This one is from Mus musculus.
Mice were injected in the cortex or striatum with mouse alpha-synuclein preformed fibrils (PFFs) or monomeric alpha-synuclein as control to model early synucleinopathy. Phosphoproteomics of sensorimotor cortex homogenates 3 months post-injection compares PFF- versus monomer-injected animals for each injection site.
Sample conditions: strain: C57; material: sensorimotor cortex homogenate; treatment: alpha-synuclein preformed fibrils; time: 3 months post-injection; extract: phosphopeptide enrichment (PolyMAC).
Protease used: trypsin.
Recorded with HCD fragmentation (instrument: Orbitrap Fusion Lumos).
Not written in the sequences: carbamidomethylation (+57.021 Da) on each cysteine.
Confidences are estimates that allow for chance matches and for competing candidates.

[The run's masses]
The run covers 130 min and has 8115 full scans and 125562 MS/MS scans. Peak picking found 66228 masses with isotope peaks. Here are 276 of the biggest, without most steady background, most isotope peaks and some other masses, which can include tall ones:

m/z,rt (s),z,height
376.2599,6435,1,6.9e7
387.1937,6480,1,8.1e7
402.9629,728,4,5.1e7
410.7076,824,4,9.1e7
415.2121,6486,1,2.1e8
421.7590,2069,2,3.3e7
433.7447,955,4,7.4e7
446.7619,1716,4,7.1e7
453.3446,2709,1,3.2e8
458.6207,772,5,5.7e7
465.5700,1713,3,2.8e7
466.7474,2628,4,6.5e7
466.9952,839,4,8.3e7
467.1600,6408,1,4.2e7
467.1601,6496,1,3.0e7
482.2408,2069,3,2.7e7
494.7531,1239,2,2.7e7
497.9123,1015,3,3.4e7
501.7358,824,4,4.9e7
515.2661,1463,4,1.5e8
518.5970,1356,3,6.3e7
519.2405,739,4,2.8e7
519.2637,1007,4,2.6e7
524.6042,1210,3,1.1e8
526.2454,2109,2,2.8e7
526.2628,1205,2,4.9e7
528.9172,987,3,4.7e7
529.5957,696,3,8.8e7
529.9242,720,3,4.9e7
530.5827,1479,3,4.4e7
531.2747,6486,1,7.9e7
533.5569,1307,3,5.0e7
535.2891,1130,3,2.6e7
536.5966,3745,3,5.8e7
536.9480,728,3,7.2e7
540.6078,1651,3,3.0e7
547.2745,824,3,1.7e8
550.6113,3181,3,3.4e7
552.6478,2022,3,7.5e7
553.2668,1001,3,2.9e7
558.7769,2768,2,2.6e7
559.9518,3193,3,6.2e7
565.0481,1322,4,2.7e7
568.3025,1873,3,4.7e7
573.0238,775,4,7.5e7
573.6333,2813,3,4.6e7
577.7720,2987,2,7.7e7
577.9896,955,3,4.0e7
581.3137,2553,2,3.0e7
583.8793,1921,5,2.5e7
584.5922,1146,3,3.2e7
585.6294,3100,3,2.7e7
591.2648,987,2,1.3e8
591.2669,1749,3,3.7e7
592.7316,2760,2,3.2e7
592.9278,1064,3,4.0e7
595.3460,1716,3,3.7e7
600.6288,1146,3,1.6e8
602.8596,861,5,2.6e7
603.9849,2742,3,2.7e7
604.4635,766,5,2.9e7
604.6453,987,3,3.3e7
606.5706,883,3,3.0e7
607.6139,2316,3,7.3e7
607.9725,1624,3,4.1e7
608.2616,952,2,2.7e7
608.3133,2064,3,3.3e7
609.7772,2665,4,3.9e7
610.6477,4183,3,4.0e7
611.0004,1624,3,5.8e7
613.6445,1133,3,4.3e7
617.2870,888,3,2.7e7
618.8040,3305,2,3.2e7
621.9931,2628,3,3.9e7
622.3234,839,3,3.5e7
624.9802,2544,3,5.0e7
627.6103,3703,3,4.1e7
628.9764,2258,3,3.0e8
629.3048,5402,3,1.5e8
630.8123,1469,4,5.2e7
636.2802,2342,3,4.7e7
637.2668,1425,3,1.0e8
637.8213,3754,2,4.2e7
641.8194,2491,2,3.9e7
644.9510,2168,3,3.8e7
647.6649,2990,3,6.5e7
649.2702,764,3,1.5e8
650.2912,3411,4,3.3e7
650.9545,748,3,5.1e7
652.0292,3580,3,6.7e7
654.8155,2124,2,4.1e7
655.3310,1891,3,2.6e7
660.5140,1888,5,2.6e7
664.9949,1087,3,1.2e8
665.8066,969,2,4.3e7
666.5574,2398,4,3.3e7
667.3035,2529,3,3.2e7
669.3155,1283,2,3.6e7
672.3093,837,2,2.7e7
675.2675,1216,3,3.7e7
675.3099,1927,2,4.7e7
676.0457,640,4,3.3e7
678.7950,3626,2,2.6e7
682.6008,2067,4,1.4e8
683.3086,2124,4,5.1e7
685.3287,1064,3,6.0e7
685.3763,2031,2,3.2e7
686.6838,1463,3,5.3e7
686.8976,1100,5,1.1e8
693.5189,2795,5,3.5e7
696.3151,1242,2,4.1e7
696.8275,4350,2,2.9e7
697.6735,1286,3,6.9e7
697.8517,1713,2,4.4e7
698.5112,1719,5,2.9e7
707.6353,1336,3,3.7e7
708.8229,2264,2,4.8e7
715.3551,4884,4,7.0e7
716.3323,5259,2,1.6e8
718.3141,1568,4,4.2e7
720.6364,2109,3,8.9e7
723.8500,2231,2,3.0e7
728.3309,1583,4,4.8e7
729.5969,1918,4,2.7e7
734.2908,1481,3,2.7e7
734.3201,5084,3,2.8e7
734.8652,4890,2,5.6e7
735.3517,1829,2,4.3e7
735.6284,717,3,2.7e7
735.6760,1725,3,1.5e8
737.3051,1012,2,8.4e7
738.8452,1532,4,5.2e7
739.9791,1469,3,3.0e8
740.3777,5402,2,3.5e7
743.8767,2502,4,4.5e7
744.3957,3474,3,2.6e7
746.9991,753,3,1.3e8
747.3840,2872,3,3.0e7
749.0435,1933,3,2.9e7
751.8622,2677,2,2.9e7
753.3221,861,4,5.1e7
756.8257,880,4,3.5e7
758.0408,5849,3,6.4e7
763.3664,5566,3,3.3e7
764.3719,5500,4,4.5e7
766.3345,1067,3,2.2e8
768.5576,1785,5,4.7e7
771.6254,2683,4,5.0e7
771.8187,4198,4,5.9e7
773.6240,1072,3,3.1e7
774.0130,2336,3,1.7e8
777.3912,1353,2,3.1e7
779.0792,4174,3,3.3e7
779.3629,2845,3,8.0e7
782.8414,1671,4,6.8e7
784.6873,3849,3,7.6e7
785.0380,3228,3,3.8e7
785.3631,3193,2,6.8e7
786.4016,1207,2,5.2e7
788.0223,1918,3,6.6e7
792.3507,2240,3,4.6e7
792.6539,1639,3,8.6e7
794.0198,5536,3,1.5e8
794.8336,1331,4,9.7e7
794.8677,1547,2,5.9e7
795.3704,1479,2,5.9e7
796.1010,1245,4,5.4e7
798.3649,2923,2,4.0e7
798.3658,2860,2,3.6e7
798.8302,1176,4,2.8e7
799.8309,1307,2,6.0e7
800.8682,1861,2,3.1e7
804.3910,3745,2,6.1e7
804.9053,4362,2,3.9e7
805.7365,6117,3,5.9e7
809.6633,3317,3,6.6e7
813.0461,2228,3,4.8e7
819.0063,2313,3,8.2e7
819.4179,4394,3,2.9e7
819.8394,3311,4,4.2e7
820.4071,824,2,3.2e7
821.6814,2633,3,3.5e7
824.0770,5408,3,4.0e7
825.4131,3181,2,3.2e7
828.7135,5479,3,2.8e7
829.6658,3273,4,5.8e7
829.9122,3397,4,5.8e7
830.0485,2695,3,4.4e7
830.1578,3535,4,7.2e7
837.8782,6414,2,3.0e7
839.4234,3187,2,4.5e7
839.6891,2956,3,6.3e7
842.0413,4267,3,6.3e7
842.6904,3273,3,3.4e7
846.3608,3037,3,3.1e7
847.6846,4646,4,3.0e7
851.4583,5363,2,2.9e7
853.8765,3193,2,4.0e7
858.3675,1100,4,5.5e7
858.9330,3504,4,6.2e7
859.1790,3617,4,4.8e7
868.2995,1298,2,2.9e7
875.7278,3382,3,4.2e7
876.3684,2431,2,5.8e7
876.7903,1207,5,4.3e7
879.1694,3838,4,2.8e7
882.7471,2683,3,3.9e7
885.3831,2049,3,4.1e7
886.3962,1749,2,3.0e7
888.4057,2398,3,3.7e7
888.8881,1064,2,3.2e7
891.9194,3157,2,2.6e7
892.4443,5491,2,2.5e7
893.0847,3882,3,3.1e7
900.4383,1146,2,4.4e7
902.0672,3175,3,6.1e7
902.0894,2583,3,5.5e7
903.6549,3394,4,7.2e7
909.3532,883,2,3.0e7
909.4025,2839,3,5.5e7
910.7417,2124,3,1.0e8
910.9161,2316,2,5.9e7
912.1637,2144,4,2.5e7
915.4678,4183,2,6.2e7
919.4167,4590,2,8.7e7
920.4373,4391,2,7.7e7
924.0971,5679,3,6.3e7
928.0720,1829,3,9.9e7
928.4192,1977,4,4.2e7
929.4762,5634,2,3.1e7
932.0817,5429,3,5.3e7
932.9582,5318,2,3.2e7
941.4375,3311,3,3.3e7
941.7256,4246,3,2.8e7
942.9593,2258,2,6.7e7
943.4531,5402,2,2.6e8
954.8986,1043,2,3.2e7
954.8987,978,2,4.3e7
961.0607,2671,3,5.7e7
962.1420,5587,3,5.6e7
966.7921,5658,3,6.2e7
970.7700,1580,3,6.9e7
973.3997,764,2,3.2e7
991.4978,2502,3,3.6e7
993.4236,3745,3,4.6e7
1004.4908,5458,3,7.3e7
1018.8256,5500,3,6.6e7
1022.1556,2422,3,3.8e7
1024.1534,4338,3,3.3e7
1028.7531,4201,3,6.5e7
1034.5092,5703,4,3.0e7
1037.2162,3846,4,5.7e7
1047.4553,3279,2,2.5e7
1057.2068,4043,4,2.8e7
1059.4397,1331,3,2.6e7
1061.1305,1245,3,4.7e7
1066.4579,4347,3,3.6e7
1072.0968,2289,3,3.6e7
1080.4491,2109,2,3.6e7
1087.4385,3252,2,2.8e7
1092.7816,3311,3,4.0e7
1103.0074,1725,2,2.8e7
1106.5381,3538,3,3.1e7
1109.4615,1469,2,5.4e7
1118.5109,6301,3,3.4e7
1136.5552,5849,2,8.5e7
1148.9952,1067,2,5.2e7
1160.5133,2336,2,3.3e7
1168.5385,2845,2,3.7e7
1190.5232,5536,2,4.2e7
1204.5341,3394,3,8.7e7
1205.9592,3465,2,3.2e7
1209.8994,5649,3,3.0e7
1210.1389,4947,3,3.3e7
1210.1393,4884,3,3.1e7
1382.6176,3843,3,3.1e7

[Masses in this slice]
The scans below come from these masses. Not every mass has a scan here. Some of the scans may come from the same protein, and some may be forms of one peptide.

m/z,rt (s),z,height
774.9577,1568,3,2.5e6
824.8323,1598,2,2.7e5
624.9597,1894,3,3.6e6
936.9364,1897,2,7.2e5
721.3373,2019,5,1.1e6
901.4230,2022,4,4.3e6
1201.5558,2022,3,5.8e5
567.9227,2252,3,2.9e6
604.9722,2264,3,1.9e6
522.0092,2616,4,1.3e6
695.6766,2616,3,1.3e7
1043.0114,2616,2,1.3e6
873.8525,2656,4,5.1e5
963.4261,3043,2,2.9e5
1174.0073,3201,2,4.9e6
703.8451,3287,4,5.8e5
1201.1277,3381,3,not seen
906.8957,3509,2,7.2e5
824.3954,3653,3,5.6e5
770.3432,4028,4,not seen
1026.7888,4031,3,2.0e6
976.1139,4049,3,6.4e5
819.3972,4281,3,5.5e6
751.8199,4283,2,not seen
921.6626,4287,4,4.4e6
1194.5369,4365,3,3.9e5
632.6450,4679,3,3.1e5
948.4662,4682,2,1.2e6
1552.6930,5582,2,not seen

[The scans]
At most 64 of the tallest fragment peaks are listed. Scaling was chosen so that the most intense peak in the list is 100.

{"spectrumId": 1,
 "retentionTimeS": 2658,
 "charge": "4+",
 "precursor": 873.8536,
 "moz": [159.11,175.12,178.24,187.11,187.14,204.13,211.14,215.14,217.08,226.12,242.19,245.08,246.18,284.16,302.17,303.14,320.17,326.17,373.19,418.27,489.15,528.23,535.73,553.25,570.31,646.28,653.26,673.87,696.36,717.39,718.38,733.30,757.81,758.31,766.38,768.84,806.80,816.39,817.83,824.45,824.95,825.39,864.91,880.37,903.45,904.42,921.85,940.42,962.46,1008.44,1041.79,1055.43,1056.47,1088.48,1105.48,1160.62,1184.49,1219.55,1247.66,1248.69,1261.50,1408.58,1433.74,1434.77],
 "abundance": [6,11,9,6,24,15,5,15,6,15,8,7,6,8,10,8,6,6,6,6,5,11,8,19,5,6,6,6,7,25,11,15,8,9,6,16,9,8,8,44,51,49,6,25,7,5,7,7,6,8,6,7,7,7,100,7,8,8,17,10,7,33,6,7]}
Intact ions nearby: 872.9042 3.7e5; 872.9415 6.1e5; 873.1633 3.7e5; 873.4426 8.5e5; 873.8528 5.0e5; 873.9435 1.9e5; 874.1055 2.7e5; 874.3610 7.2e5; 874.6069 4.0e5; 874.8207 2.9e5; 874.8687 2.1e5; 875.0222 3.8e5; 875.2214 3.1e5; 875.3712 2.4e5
Suggested sequence: YRHLGS[Phospho]EDDETNDEESSTEIPQFSSCSHR, firm
From: Microtubule-associated serine/threonine-protein kinase 3 (Mast3, Q3U214)
Labelled peaks: y1 = 175.12; b2-NH3 = 303.14; b2 = 320.17; internal PQF = 373.19; b9-H3PO4++ = 528.23; y9++ = 553.25; b4 = 570.31; y5 = 646.28; b6-H3PO4 = 696.36; y6 = 733.30; b13-H3PO4++ = 757.81; b13-H3PO4++ isotope = 758.31; b13++ = 806.80; b7-H3PO4 = 825.39; y7 = 880.37; b8-H3PO4 = 940.42; y8 = 1008.44; y18++ = 1055.43; y9 = 1105.48; b10-H3PO4 = 1184.49

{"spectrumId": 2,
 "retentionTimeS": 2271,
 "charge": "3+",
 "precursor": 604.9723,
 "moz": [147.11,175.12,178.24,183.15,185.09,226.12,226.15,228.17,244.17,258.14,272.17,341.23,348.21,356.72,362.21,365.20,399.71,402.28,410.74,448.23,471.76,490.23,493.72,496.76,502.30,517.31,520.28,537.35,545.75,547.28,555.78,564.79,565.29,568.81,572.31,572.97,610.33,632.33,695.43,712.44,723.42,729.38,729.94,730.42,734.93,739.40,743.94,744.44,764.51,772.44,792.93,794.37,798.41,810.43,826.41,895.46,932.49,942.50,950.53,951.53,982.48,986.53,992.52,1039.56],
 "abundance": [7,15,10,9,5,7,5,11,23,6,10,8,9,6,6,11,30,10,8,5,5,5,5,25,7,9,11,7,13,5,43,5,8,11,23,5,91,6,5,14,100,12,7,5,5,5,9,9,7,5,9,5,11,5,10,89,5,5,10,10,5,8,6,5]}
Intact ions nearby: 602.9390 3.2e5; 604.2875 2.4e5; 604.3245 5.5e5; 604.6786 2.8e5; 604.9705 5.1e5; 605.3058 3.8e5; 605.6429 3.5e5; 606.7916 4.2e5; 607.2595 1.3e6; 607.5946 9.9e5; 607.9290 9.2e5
Suggested sequence: ALRPGDLPPS[Phospho]PDDVKR, firm
From: Tripartite motif-containing protein 3 (Trim3, Q9R1R2)
Labelled peaks: y1 = 175.12; internal VK = 228.17; b3 = 341.23; b7++ = 362.21; y6++ = 365.20; y7-H3PO4++ = 399.71; y3 = 402.28; b8++ = 410.74; y8-H3PO4++ = 448.23; y9-H3PO4++ = 496.76; y4 = 517.31; y9++ = 545.75; precursor-H3PO4+++ = 572.31; b6 = 610.33; y5 = 632.33; a7 = 695.43; b7 = 723.42; y6 = 729.38; y7-H3PO4 = 798.41; y8-H3PO4 = 895.46; b10-H3PO4 = 986.53; y9-H3PO4 = 992.52

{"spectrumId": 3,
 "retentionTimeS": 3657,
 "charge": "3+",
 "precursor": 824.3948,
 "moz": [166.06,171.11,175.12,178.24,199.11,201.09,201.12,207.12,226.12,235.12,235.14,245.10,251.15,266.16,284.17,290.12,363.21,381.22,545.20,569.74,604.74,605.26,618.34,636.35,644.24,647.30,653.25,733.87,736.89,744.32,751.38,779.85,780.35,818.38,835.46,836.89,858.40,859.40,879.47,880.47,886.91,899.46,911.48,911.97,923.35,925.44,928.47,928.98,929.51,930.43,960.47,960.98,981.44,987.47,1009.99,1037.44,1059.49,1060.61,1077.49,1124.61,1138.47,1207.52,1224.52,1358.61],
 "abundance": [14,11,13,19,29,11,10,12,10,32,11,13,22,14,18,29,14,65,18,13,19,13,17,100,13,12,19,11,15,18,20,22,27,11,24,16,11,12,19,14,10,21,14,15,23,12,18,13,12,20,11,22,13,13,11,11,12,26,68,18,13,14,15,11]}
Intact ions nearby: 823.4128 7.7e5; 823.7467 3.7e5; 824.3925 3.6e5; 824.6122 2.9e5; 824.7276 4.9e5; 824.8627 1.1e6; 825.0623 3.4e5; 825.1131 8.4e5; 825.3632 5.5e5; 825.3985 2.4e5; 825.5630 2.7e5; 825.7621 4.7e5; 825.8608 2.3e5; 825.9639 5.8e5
Suggested sequence: TGMYVATLAGSQS[Phospho]PKPLM[Oxidation]VHMR, fair or TGMYVATLAGS[Phospho]QSPKPLM[Oxidation]VHMR, speculative or TGMYVAT[Phospho]LAGSQSPKPLM[Oxidation]VHMR, speculative
Too few site-determining ions to place the modification firmly.
From: Sodium-dependent proline transporter (Slc6a7, Q6PGE7)
Labelled peaks, assuming the first: y1 = 175.12; b3 = 290.12; precursor-H2O+++ = 818.38; y7-CH4SO = 835.46; y7 = 899.46; y17-H3PO4++ = 911.48; y17-CH4SO++ = 928.47; y17++ = 960.47; y18++ = 1009.99; y9-CH4SO = 1060.61; y9 = 1124.61

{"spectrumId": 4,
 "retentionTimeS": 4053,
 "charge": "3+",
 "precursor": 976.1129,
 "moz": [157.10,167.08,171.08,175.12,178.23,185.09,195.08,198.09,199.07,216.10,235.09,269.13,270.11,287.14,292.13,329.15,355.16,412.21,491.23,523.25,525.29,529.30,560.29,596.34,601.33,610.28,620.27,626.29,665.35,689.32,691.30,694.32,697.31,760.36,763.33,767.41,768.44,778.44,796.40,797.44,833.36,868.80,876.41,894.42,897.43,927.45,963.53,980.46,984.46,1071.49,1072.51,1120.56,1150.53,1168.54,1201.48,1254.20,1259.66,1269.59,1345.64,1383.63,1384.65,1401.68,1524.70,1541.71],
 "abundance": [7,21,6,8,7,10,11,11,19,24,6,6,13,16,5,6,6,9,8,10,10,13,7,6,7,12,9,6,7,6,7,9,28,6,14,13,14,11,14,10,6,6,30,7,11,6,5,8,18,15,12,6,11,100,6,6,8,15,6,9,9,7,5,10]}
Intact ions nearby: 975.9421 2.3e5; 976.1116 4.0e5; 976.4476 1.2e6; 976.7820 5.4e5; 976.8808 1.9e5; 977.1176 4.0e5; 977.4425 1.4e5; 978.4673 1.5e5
Suggested sequence: RWS[Phospho]LASLPSSGYGTNTPSSTVSSSSSSR, firm
From: Microtubule-associated serine/threonine-protein kinase 3 (Mast3, Q3U214)
Labelled peaks: internal PS-CO = 157.10; internal PS-H2O = 167.08; y1 = 175.12; internal PS = 185.09; internal TN-H2O = 198.09; internal TN = 216.10; internal PSSG = 329.15; b3-H3PO4 = 412.21; y5 = 523.25; b4-H3PO4 = 525.29; b5-H3PO4 = 596.34; y6 = 610.28; y13-H2O++ = 626.29; b5 = 694.32; y7 = 697.31; b6-H2O = 763.33; b7-H2O = 876.41; b7 = 894.42; y9 = 897.43; y10 = 984.46; y11 = 1071.49; y12-H2O = 1150.53; y12 = 1168.54; y13 = 1269.59; y14 = 1383.63; y16 = 1541.71

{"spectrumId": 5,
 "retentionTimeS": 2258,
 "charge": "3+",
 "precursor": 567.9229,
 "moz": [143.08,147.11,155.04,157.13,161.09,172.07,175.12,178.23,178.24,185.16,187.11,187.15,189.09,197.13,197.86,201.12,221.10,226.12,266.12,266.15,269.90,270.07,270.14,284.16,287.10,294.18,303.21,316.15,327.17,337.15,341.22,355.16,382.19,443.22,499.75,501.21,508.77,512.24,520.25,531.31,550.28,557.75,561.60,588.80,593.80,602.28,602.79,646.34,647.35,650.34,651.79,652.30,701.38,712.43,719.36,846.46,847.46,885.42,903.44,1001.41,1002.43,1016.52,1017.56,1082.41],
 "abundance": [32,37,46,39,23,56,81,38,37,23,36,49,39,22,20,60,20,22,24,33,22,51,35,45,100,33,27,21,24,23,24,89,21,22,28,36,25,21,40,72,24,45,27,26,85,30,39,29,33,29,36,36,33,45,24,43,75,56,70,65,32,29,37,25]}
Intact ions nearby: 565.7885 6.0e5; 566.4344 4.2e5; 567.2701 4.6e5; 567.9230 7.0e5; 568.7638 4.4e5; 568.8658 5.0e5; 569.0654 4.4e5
Suggested sequence: GNDLSTISDTS[Phospho]PMKR, fair or GNDLSTISDT[Phospho]SPMKR, speculative
Too few site-determining ions to place the modification firmly.
From: Voltage-dependent P/Q-type calcium channel subunit alpha-1A (Cacna1a, P97445)
Labelled peaks, assuming the first: b2-NH3 = 155.04; b2 = 172.07; y1 = 175.12; b3-NH3 = 270.07; b3 = 287.10; y2 = 303.21; internal DLS = 316.15; y8++ = 501.21; y9-H3PO4++ = 508.77; y4 = 531.31; y9++ = 557.75; y11++ = 651.79; y6-H3PO4 = 701.38; y8-H3PO4 = 903.44; y8 = 1001.41; y9-H3PO4 = 1016.52

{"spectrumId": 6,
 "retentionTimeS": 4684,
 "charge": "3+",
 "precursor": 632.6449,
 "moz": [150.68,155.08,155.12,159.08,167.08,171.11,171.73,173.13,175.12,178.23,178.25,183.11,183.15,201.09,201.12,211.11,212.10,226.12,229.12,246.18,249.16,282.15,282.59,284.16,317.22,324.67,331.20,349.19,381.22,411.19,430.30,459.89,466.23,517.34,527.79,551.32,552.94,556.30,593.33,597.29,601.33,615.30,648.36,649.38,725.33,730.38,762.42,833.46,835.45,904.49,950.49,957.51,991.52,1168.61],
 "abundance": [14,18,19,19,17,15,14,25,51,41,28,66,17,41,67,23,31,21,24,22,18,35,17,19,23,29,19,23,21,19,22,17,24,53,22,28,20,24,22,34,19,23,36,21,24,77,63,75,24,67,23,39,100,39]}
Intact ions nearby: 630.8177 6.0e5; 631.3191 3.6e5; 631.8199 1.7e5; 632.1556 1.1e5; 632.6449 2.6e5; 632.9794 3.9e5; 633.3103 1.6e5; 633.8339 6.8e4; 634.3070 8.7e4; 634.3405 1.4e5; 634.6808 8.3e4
Suggested sequence: EVAEVS[Phospho]PLSAANMSIAVK, firm
From: Voltage-dependent P/Q-type calcium channel subunit alpha-1A (Cacna1a, P97445)
Labelled peaks: a2 = 201.12; b2-H2O = 211.11; b2 = 229.12; y2 = 246.18; b3-H2O = 282.15; y3 = 317.22; b4-H2O = 411.19; y4 = 430.30; y5 = 517.34; b6-H3PO4 = 597.29; y12++ = 601.33; y7 = 762.42; y8 = 833.46; y9 = 904.49; y10 = 991.52

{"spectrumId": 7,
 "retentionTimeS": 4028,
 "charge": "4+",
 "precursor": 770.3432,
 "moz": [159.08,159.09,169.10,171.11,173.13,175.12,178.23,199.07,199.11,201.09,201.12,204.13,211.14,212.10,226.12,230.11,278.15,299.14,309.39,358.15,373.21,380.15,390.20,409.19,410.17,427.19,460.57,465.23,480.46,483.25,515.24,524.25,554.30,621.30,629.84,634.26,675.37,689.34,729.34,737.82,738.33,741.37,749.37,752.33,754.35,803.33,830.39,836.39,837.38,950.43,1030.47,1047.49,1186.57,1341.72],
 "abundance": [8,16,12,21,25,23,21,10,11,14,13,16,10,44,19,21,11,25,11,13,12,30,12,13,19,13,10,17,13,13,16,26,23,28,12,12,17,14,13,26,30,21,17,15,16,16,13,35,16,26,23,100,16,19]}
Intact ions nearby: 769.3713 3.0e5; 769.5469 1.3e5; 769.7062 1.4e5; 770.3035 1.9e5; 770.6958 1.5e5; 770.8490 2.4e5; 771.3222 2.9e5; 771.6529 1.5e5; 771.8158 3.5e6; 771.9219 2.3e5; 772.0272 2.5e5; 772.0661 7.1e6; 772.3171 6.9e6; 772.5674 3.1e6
Suggested sequence: TGTWS[Phospho]PERGPPIDMPNSQPNSQSVEMR, fair or TGT[Phospho]WSPERGPPIDMPNSQPNSQSVEMR, speculative
Too few site-determining ions to place the modification firmly.
From: Voltage-dependent P/Q-type calcium channel subunit alpha-1A (Cacna1a, P97445)
Labelled peaks, assuming the first: b2 = 159.08; imm W = 159.09; y1 = 175.12; internal PNS = 299.14; internal PNSQ = 427.19; y9-H2O++ = 515.24; y9++ = 524.25; y5 = 621.30; b13++ = 737.82; y6 = 749.37; b14-H3PO4++ = 754.35; b14++ = 803.33; y7 = 836.39; y8 = 950.43; y9-NH3 = 1030.47; y9 = 1047.49

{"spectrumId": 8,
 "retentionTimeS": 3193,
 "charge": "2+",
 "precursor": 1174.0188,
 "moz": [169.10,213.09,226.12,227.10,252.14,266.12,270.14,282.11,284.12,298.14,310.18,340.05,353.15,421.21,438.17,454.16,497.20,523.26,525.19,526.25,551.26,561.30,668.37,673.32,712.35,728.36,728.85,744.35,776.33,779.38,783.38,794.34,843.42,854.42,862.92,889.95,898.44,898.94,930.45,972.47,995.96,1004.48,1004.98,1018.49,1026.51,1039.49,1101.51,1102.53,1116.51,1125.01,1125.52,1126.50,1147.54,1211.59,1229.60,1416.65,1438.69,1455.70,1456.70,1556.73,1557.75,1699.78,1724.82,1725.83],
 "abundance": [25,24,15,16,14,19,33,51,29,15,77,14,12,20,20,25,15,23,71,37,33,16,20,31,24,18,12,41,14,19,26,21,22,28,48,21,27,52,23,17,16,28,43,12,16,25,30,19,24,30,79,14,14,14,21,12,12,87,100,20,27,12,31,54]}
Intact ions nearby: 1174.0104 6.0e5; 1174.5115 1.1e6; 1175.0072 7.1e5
Suggested sequence: HQDGLPYIDDS[Phospho]PSSSPHLSSK, tentative or HQDGLPY[Phospho]IDDSPSSSPHLSSK, speculative
Too few site-determining ions to place the modification firmly.
From: Breakpoint cluster region protein (Bcr, Q6PAJ1)
Labelled peaks, assuming the first: b2 = 266.12; b4 = 438.17; a5 = 523.26; b5 = 551.26; y6 = 668.37; b7-NH3 = 794.34; y10 = 1026.51; b9 = 1039.49; precursor-H3PO4++ = 1125.01; precursor-H3PO4++ isotope = 1125.52; y14-H3PO4 = 1438.69

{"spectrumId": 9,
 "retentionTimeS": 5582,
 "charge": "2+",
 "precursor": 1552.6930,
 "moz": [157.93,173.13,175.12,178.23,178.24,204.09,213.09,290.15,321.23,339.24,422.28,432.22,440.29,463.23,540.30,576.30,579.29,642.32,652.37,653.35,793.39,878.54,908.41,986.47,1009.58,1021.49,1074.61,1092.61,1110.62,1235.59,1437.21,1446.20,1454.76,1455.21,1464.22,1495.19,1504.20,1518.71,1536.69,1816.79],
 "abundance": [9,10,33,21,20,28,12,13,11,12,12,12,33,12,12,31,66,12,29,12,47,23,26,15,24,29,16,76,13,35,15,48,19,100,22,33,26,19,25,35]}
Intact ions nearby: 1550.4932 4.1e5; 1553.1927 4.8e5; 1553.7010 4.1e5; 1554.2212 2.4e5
Suggested sequence: KPITPDLLMT[Phospho]PS[Phospho]DQGDVDLDVDFAADR, good
From: Sodium-dependent proline transporter (Slc6a7, Q6PGE7)
Labelled peaks: y1 = 175.12; internal PD = 213.09; y2 = 290.15; b3-H2O = 321.23; b3 = 339.24; b4-H2O = 422.28; y4 = 432.22; b4 = 440.29; y5 = 579.29; b6 = 652.37; y7 = 793.39; b8 = 878.54; y8 = 908.41; b9 = 1009.58; y9 = 1021.49; b10-H3PO4 = 1092.61; y11 = 1235.59; y17-H3PO4 = 1816.79

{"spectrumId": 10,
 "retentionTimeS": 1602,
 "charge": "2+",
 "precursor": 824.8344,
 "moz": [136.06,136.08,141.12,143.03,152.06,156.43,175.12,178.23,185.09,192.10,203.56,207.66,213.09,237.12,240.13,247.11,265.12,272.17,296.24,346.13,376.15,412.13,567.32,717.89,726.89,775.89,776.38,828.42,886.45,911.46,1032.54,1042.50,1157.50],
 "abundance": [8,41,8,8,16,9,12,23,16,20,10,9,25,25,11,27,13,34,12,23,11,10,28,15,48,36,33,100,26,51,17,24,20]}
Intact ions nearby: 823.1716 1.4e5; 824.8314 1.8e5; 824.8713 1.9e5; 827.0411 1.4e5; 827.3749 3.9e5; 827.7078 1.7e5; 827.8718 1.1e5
Suggested sequence: YTEDMT[Phospho]PTEQTPR, firm
From: Prickle-like protein 2 (Prickle2, Q80Y24)
Labelled peaks: imm Y = 136.08; y1 = 175.12; a2 = 237.12; b2-H2O = 247.11; b2 = 265.12; y2 = 272.17; internal TED = 346.13; b3-H2O = 376.15; y7 = 828.42; y8-H3PO4 = 911.46; y9-H3PO4 = 1042.50

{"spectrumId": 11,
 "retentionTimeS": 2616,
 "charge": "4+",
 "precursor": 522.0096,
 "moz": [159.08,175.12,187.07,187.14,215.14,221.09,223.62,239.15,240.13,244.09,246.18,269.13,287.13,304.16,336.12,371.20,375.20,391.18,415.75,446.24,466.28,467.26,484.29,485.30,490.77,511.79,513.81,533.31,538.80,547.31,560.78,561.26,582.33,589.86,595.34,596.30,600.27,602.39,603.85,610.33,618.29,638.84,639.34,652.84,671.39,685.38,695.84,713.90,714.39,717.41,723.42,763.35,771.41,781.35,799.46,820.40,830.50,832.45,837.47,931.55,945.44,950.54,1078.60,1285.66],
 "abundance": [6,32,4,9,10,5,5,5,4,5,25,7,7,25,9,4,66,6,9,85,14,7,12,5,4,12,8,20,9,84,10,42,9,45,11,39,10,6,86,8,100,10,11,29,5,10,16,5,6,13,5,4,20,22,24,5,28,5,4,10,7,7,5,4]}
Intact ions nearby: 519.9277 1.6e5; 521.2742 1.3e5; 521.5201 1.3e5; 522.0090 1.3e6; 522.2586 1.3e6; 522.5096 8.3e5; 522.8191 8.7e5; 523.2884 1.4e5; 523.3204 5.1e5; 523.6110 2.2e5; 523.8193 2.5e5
Suggested sequence: KQNLLAS[Phospho]REALYGDAAER, firm
From: Voltage-dependent P/Q-type calcium channel subunit alpha-1A (Cacna1a, P97445)
Labelled peaks: internal DA-CO = 159.08; y1 = 175.12; internal DA = 187.07; internal YG = 221.09; y4++ = 223.62; b2-H2O = 239.15; b2-NH3 = 240.13; internal GDA = 244.09; y2-NH3 = 287.13; y2 = 304.16; internal YGD = 336.12; b3 = 371.20; y3 = 375.20; y7++ = 391.18; y4 = 446.24; b4-H2O = 466.28; b4-NH3 = 467.26; b4 = 484.29; b9-H3PO4++ = 511.79; b10-H3PO4++ = 547.31; b9++ = 560.78; y5 = 561.26; b10++ = 596.30; y6-H2O = 600.27; b11-H3PO4++ = 603.85; y6 = 618.29; b11++ = 652.84; b12-H3PO4++ = 685.38; y13-H3PO4++ = 695.84; b13-H3PO4++ = 713.90; b14-H3PO4++ = 771.41; y7 = 781.35; b14++ = 820.40

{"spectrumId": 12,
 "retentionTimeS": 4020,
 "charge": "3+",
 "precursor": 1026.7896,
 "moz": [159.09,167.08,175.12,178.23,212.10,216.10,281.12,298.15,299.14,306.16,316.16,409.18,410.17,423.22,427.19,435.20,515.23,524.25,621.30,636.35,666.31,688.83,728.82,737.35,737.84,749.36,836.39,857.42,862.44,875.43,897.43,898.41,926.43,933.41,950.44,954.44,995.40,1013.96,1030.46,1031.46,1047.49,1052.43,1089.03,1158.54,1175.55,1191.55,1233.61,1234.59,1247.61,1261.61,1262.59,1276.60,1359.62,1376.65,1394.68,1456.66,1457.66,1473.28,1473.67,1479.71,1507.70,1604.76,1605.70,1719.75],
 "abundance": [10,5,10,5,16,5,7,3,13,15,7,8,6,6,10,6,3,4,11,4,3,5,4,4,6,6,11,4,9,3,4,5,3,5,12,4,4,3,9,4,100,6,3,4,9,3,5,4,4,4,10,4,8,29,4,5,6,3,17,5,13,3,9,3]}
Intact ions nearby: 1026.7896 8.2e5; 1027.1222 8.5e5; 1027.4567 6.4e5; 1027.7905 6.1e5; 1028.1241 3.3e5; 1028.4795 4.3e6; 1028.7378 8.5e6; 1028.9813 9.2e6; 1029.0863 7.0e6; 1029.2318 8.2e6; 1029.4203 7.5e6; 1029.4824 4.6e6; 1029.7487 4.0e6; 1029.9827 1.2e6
Suggested sequence: TGTWS[Phospho]PERGPPIDMPNSQPNSQSVEMR, fair or TGT[Phospho]WSPERGPPIDMPNSQPNSQSVEMR, speculative or T[Phospho]GTWSPERGPPIDMPNSQPNSQSVEMR, speculative
Too few site-determining ions to place the modification firmly.
From: Voltage-dependent P/Q-type calcium channel subunit alpha-1A (Cacna1a, P97445)
Labelled peaks, assuming the first: imm W = 159.09; y1 = 175.12; internal PN = 212.10; internal SQ = 216.10; internal PNS-H2O = 281.12; internal PNS = 299.14; y2 = 306.16; internal PPID = 423.22; internal PNSQ = 427.19; y3 = 435.20; b5-H3PO4 = 515.23; y9++ = 524.25; y5 = 621.30; b13-H3PO4++ = 688.83; b13-H2O++ = 728.82; y13++ = 737.35; b13++ = 737.84; y6 = 749.36; y7 = 836.39; b8-H3PO4 = 897.43; y8-NH3 = 933.41; y8 = 950.44; b9-H3PO4 = 954.44; b8 = 995.40; y18++ = 1013.96; y9-NH3 = 1030.46; y9 = 1047.49; b9 = 1052.43; y10-NH3 = 1158.54; y10 = 1175.55; b12-H3PO4 = 1261.61; y11 = 1262.59; b12 = 1359.62; b13-H3PO4 = 1376.65; y13-NH3 = 1456.66; y13-NH3 isotope = 1457.66; y13 = 1473.67; b14-H3PO4 = 1507.70; b15-H3PO4 = 1604.76; b14 = 1605.70; y15 = 1719.75

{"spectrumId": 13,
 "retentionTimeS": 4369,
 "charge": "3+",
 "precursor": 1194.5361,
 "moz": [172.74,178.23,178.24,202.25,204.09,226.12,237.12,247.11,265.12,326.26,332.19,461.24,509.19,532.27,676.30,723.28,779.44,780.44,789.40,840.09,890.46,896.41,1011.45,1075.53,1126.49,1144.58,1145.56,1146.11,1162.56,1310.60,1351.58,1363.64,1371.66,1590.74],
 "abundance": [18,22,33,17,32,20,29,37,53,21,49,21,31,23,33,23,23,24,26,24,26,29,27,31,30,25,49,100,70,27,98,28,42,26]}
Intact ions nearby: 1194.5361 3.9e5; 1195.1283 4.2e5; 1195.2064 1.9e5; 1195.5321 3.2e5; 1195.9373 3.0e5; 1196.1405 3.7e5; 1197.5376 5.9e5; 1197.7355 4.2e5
Suggested sequence: YTEDMTPTEQT[Phospho]PRGSMESLALSNATGLSAEGGAK picked at isotope +1, speculative or YTEDMTPTEQTPRGSMES[Phospho]LALSNATGLSAEGGAK picked at isotope +1, speculative or YTEDMTPTEQTPRGS[Phospho]MESLALSNATGLSAEGGAK picked at isotope +1, speculative or YTEDMTPT[Phospho]EQTPRGSMESLALSNATGLSAEGGAK picked at isotope +1, speculative
Too few site-determining ions to place the modification firmly.
From: Prickle-like protein 2 (Prickle2, Q80Y24), if the peptide is right
Labelled peaks, assuming the first: a2 = 237.12; b2-H2O = 247.11; b2 = 265.12; y4 = 332.19; y5 = 461.24; b4 = 509.19; y6 = 532.27; b6-H2O = 723.28; y9 = 789.40; y10 = 890.46; y12 = 1075.53; y13-H2O = 1144.58; y13-NH3 = 1145.56; y13 = 1162.56; y27-NH3++ = 1363.64; y28-H3PO4++ = 1371.66

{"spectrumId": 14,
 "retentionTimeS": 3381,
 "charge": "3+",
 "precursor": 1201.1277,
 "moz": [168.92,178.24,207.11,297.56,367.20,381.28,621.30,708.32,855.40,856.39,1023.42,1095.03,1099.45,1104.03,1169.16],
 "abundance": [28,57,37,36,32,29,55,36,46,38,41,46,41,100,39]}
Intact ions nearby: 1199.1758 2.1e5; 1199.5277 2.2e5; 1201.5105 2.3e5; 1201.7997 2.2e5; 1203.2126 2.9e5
Suggested sequence: SFEDSGGGY[Phospho]TPDCSSNENLTSSEEDFSSGQSSR picked at isotope +1, speculative or SFEDSGGGYTPDCSSNENLT[Phospho]SSEEDFSSGQSSR picked at isotope +1, speculative or SFEDSGGGYT[Phospho]PDCSSNENLTSSEEDFSSGQSSR picked at isotope +1, speculative or SFEDSGGGYTPDCSSNENLTS[Phospho]SEEDFSSGQSSR picked at isotope +1, speculative
Too few site-determining ions to place the modification firmly.
From: Breakpoint cluster region protein (Bcr, Q6PAJ1), if the peptide is right
Labelled peaks, assuming the first: a2 = 207.11; y6 = 621.30; y7 = 708.32; y8 = 855.40; y10 = 1099.45

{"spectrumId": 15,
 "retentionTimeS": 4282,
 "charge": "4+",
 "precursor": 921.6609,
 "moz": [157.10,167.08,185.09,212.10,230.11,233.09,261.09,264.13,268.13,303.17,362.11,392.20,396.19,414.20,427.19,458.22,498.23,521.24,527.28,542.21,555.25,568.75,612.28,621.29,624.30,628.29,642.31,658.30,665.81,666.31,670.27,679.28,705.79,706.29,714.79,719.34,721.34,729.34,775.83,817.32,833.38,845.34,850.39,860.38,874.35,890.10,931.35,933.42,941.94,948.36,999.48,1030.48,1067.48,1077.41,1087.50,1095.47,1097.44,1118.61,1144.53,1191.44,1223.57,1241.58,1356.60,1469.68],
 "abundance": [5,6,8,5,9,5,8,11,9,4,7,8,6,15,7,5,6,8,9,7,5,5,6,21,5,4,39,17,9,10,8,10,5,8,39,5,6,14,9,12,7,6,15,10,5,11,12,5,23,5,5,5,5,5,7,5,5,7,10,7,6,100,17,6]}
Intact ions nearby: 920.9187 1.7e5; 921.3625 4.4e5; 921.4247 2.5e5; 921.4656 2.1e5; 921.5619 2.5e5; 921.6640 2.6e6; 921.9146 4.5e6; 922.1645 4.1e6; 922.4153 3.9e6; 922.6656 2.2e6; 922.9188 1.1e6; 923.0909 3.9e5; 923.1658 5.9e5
Suggested sequence: MEPPS[Phospho]PTQEGGPSQNALPSTQLDPGGGLMAHEGGMK, fair or MEPPSPT[Phospho]QEGGPSQNALPSTQLDPGGGLMAHEGGMK, speculative
Too few site-determining ions to place the modification firmly.
From: Voltage-dependent P/Q-type calcium channel subunit alpha-1A (Cacna1a, P97445)
Labelled peaks, assuming the first: internal PS-CO = 157.10; internal PS-H2O = 167.08; internal PS = 185.09; internal GGP = 212.10; internal TQ = 230.11; a2 = 233.09; b2 = 261.09; internal PPS[Phospho] = 362.11; y4 = 392.20; internal PSTQ = 414.20; internal PSQN = 427.19; internal TQLD = 458.22; internal PSQNA = 498.23; y5 = 521.24; internal PSTQL = 527.28; y13++ = 621.29; y19+++ = 628.29; internal PSTQLD = 642.31; y6 = 658.30; y7 = 729.34; y8 = 860.38; y19-NH3++ = 933.42; y19++ = 941.94; b8 = 948.36; y10 = 1030.48; b9 = 1077.41; y11 = 1087.50; y12 = 1144.53; b11 = 1191.44; y13-H2O = 1223.57; y13 = 1241.58; y14 = 1356.60; y15 = 1469.68

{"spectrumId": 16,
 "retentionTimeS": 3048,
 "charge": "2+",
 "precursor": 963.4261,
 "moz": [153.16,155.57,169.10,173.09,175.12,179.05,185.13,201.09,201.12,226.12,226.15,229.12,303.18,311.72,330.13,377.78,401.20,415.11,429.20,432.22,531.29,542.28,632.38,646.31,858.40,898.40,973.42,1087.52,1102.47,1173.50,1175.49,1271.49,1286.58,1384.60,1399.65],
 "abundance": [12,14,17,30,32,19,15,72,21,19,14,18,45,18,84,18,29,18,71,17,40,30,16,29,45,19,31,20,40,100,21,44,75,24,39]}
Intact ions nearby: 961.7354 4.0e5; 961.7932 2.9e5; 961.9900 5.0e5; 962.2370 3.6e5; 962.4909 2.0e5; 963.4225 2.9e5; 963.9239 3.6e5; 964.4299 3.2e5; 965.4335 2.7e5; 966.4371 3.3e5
Suggested sequence: AEEVILAEDET[Phospho]DVEQR, firm
From: Voltage-dependent P/Q-type calcium channel subunit alpha-1A (Cacna1a, P97445)
Labelled peaks: a2 = 173.09; y1 = 175.12; internal LA = 185.13; b2 = 201.09; internal EV-CO = 201.12; internal EV = 229.12; y2 = 303.18; b3 = 330.13; a4 = 401.20; b4 = 429.20; y3 = 432.22; y4 = 531.29; b5 = 542.28; y5 = 646.31; y7-H3PO4 = 858.40; y8-H3PO4 = 973.42; y9-H3PO4 = 1102.47; y10-H3PO4 = 1173.50; y10 = 1271.49; y11-H3PO4 = 1286.58

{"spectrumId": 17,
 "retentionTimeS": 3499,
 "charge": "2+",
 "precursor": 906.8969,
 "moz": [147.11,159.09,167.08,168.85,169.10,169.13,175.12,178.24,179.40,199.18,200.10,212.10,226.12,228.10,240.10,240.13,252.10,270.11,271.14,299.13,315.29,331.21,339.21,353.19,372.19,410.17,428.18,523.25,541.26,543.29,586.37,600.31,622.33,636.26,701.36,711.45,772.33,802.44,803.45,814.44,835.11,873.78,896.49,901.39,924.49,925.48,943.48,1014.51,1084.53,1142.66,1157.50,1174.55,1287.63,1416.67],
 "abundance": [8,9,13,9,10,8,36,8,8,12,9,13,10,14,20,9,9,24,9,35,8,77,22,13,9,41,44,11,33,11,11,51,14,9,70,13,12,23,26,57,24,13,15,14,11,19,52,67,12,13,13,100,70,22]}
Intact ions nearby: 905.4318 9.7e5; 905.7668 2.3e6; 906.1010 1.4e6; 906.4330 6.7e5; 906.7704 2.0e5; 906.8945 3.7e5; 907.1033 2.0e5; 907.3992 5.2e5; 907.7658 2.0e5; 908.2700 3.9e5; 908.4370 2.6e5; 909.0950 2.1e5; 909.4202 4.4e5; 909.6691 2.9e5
Suggested sequence: TGS[Phospho]AELCAEITGPDGVR, tentative or T[Phospho]GSAELCAEITGPDGVR, speculative
Too few site-determining ions to place the modification firmly.
From: Tripartite motif-containing protein 3 (Trim3, Q9R1R2)
Labelled peaks, assuming the first: y1 = 175.12; b3-H3PO4 = 228.10; internal GPD = 270.11; b4-H3PO4 = 299.13; y3 = 331.21; b5-H3PO4 = 428.18; b6-H3PO4 = 541.26; y5 = 543.29; y6 = 600.31; y7 = 701.36; b8-H3PO4 = 772.33; y8 = 814.44; y9-H2O = 925.48; y9 = 943.48; y10 = 1014.51; y11 = 1174.55; y12 = 1287.63; y13 = 1416.67

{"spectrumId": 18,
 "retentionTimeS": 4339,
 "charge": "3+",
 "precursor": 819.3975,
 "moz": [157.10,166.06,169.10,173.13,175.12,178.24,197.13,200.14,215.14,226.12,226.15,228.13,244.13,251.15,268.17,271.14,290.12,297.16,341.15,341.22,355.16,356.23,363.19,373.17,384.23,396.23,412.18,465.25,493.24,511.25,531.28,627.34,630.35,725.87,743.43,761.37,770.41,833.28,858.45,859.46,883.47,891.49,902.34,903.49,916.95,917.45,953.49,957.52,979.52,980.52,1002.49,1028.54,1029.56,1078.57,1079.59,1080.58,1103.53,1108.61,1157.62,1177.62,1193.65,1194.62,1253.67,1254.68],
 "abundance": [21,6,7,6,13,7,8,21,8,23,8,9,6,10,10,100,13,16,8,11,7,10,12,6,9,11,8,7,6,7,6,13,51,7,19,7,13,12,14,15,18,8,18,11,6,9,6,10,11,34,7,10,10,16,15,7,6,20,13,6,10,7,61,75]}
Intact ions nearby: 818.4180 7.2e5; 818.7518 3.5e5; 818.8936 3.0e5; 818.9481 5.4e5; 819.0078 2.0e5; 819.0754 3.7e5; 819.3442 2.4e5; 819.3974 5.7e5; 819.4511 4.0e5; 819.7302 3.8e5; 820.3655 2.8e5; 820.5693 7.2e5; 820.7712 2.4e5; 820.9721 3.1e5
Suggested sequence: TGMYVATLAGSQS[Phospho]PKPLMVHMR picked at isotope +1, fair or TGMYVATLAGS[Phospho]QSPKPLMVHMR picked at isotope +1, speculative
Too few site-determining ions to place the modification firmly.
From: Sodium-dependent proline transporter (Slc6a7, Q6PGE7), if the peptide is right
Labelled peaks, assuming the first: y1 = 175.12; b3 = 290.12; y7 = 883.47; y17-H3PO4++ = 903.49; y16++ = 916.95; y16++ isotope = 917.45; y9 = 1108.61; y10-H3PO4 = 1177.62

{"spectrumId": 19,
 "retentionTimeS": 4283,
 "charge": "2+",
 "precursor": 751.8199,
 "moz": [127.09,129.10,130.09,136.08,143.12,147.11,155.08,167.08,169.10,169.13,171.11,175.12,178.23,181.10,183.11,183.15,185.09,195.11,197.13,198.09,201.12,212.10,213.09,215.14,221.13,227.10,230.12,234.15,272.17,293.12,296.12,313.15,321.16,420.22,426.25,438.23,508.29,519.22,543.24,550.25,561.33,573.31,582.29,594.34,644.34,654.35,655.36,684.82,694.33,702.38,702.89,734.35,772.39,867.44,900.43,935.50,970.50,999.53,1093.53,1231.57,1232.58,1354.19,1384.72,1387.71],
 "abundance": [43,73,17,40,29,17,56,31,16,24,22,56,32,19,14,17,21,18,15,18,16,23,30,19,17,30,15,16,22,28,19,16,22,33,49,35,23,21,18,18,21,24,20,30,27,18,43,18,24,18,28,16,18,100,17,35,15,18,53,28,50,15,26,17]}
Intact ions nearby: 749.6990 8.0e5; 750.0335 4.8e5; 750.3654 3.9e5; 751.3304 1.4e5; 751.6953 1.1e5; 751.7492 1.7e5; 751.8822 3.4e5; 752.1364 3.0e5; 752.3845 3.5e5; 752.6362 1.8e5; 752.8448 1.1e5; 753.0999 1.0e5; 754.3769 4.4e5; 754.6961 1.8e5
Suggested sequence: unidentified

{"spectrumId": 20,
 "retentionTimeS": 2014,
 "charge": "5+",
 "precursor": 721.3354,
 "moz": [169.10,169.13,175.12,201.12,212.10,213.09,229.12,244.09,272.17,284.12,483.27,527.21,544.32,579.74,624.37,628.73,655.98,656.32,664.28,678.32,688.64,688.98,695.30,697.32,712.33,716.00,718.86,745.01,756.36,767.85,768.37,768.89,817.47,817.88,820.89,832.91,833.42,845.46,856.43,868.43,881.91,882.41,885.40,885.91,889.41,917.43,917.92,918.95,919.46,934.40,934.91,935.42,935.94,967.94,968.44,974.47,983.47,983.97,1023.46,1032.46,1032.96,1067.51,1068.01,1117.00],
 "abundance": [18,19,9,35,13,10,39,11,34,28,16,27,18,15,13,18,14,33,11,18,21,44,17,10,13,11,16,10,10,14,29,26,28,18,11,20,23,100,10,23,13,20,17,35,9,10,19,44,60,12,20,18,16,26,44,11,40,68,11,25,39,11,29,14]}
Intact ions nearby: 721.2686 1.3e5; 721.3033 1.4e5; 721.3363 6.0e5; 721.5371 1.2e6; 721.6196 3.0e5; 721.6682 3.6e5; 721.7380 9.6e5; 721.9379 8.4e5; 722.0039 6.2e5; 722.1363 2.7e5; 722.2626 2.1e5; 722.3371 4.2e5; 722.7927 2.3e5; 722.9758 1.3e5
Suggested sequence: ASAPRPPPAPADGADPAPVEESEARPDGEGS[Phospho]PSKGR, good
From: Breakpoint cluster region protein (Bcr, Q6PAJ1)
Labelled peaks: y1 = 175.12; b3-H2O = 212.10; internal ADG = 244.09; internal PAD = 284.12; b5 = 483.27; internal PADGAD = 527.21; y5 = 544.32; y19+++ = 688.64; y19+++ isotope = 688.98; y13++ = 697.32; y15-H3PO4++ = 756.36; a9 = 817.47; y16-H3PO4++ = 820.89; b9 = 845.46; y9-H3PO4 = 856.43; y17-H3PO4++ = 885.40; y17-H3PO4++ isotope = 885.91; y17++ = 934.40; y19-H3PO4++ = 983.47; y19-H3PO4++ isotope = 983.97; y19-H2O++ = 1023.46; y19++ = 1032.46; y19++ isotope = 1032.96; y21-H3PO4++ = 1067.51

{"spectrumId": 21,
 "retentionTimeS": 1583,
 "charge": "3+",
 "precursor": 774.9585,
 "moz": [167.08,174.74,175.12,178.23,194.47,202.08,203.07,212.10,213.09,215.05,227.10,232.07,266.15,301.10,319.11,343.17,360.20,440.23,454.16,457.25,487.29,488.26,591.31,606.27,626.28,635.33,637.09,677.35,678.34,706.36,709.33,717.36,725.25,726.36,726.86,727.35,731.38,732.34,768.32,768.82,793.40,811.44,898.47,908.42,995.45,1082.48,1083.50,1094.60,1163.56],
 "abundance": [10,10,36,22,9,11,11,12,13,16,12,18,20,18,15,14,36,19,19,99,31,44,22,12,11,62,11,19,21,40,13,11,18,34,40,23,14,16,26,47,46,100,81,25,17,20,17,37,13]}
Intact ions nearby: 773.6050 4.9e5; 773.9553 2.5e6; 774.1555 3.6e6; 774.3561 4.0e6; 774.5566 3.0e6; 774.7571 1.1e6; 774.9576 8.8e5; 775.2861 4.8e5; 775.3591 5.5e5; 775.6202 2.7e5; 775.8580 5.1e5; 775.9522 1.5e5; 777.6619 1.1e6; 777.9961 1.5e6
Suggested sequence: ACSAGEDPNGS[Phospho]DSSDSAFQNAR, fair or ACSAGEDPNGSDS[Phospho]SDSAFQNAR, speculative or ACS[Phospho]AGEDPNGSDSSDSAFQNAR, speculative
Too few site-determining ions to place the modification firmly.
From: Prickle-like protein 2 (Prickle2, Q80Y24)
Labelled peaks, assuming the first: y1 = 175.12; b2 = 232.07; b3-H2O = 301.10; b3 = 319.11; y3-NH3 = 343.17; y3 = 360.20; y4 = 488.26; y5 = 635.33; y6 = 706.36; y7 = 793.40; y8 = 908.42; y9 = 995.45; y10 = 1082.48

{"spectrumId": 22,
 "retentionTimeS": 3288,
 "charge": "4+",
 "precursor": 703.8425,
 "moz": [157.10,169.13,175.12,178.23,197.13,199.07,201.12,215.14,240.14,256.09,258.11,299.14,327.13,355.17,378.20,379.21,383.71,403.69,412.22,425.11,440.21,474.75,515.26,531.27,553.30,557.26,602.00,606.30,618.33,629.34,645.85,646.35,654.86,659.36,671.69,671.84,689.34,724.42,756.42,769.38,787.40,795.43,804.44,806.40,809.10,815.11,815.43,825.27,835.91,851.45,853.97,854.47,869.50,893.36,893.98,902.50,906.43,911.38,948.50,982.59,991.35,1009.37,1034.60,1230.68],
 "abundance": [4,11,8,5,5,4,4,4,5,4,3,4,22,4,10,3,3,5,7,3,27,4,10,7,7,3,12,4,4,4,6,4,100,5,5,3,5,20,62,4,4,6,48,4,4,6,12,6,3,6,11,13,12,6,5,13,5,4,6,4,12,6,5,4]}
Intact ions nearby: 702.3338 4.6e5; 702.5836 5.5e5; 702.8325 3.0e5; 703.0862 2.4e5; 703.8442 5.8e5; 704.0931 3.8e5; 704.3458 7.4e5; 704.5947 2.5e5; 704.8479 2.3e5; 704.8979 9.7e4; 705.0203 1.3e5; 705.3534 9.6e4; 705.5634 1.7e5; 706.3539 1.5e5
Suggested sequence: DSS[Phospho]PSRDPSPVCGSLRPPIVIHSSGK, tentative or DS[Phospho]SPSRDPSPVCGSLRPPIVIHSSGK, speculative or DSSPS[Phospho]RDPSPVCGSLRPPIVIHSSGK, speculative
Too few site-determining ions to place the modification firmly.
From: Microtubule-associated serine/threonine-protein kinase 3 (Mast3, Q3U214)
Labelled peaks, assuming the first: y4 = 378.20; y5 = 515.26; y17+++ = 602.00; y14++ = 724.42; y15-H2O++ = 795.43; y15++ = 804.44; y23+++ = 815.11; b7 = 825.27; y16++ = 853.97; y16++ isotope = 854.47; y17-NH3++ = 893.98; y17++ = 902.50; b9-H3PO4 = 911.38; b9-H2O = 991.35; y10 = 1034.60

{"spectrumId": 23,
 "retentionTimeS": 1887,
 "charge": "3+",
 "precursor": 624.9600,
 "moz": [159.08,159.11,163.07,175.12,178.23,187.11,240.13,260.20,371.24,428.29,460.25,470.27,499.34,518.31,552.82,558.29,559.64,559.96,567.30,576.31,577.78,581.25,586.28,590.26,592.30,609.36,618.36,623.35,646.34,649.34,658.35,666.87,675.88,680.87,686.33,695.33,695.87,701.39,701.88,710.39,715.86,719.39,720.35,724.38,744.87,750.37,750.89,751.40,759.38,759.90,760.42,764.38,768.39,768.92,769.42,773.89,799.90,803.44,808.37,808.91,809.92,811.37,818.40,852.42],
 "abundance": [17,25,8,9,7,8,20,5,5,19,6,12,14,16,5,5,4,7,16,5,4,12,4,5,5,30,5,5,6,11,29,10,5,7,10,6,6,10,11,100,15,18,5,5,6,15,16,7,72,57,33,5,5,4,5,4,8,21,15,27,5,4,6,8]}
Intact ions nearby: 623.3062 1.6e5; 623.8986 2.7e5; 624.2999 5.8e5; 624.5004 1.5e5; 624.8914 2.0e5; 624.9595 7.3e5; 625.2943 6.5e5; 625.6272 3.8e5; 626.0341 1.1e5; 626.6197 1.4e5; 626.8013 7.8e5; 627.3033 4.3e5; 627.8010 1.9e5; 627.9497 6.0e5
Suggested sequence: ASVSDLS[Phospho]PRERS[Phospho]PALK, firm
From: Thyroid hormone receptor-associated protein 3 (Thrap3, Q569Z6)
Labelled peaks: b2 = 159.08; b3-H2O = 240.13; y2 = 260.20; y4 = 428.29; y9-H3PO4++ = 518.31; y9-H2O++ = 558.29; y9++ = 567.30; precursor-H3PO4+++ = 592.30; y11-H3PO4++ = 658.35; y12-H3PO4++ = 715.86; y6 = 751.40; y13-H3PO4++ = 759.38; y13++ = 808.37; y14-H3PO4++ = 808.91; y15-H3PO4++ = 852.42

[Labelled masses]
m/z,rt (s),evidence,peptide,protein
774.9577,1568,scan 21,ACSAGEDPNGS[Phospho]DSSDSAFQNAR (site uncertain),Prickle2
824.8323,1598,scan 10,YTEDMT[Phospho]PTEQTPR,Prickle2
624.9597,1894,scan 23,ASVSDLS[Phospho]PRERS[Phospho]PALK,Thrap3
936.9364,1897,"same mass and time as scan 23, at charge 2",ASVSDLS[Phospho]PRERS[Phospho]PALK,Thrap3
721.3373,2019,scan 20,ASAPRPPPAPADGADPAPVEESEARPDGEGS[Phospho]PSKGR,Bcr
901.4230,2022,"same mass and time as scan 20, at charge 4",ASAPRPPPAPADGADPAPVEESEARPDGEGS[Phospho]PSKGR,Bcr
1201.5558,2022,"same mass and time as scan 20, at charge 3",ASAPRPPPAPADGADPAPVEESEARPDGEGS[Phospho]PSKGR,Bcr
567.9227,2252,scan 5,GNDLSTISDTS[Phospho]PMKR (site uncertain),Cacna1a
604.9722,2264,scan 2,ALRPGDLPPS[Phospho]PDDVKR,Trim3
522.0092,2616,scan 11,KQNLLAS[Phospho]REALYGDAAER,Cacna1a
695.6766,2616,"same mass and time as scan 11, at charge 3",KQNLLAS[Phospho]REALYGDAAER,Cacna1a
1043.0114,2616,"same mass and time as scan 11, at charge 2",KQNLLAS[Phospho]REALYGDAAER,Cacna1a
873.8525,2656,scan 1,YRHLGS[Phospho]EDDETNDEESSTEIPQFSSCSHR,Mast3
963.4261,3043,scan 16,AEEVILAEDET[Phospho]DVEQR,Cacna1a
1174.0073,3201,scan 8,HQDGLPYIDDS[Phospho]PSSSPHLSSK (site uncertain),Bcr
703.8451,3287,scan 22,DSS[Phospho]PSRDPSPVCGSLRPPIVIHSSGK (site uncertain),Mast3
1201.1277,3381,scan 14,SFEDSGGGY[Phospho]TPDCSSNENLTSSEEDFSSGQSSR picked at isotope +1 (only a guess),"Bcr, if the peptide is right"
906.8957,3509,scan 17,TGS[Phospho]AELCAEITGPDGVR (site uncertain),Trim3
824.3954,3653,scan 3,TGMYVATLAGSQS[Phospho]PKPLM[Oxidation]VHMR (site uncertain),Slc6a7
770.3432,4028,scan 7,TGTWS[Phospho]PERGPPIDMPNSQPNSQSVEMR (site uncertain),Cacna1a
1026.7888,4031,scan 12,TGTWS[Phospho]PERGPPIDMPNSQPNSQSVEMR (site uncertain),Cacna1a
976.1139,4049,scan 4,RWS[Phospho]LASLPSSGYGTNTPSSTVSSSSSSR,Mast3
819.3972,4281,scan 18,TGMYVATLAGSQS[Phospho]PKPLMVHMR picked at isotope +1 (uncertain),"Slc6a7, if the peptide is right"
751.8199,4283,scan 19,no label,-
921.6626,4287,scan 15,MEPPS[Phospho]PTQEGGPSQNALPSTQLDPGGGLMAHEGGMK (site uncertain),Cacna1a
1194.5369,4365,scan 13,YTEDMTPTEQT[Phospho]PRGSMESLALSNATGLSAEGGAK picked at isotope +1 (only a guess),"Prickle2, if the peptide is right"
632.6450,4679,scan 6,EVAEVS[Phospho]PLSAANMSIAVK,Cacna1a
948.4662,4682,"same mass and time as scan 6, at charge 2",EVAEVS[Phospho]PLSAANMSIAVK,Cacna1a
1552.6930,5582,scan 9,KPITPDLLMT[Phospho]PS[Phospho]DQGDVDLDVDFAADR,Slc6a7

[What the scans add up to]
- Scans 1, 4 and 22: 3 peptides of Microtubule-associated serine/threonine-protein kinase 3 (Mast3, Q3U214). These scans cover residues 105-132, 697-725 and 949-974 of its 1321 residues.
- Scans 2 and 17: 2 peptides of Tripartite motif-containing protein 3 (Trim3, Q9R1R2). These scans cover residues 357-373 and 418-433 of its 744 residues.
- Scans 3 and 9: 2 peptides of Sodium-dependent proline transporter (Slc6a7, Q6PGE7). These scans cover residues 11-37 and 588-609 of its 637 residues. Scan 18 may belong here too.
- Scans 5, 6, 7, 11, 12, 15 and 16: 6 peptides of Voltage-dependent P/Q-type calcium channel subunit alpha-1A (Cacna1a, P97445). These scans cover residues 401-416, 747-764, 786-803, 1942-1977, 1994-2020 and 2061-2075 of its 2368 residues.
- Scans 8 and 20: 2 peptides of Breakpoint cluster region protein (Bcr, Q6PAJ1). These scans cover residues 92-127 and 451-471 of its 1270 residues. Scan 14 may belong here too.
- Scans 10 and 21: 2 peptides of Prickle-like protein 2 (Prickle2, Q80Y24). These scans cover residues 309-330 and 530-542 of its 845 residues. Scan 13 may belong here too.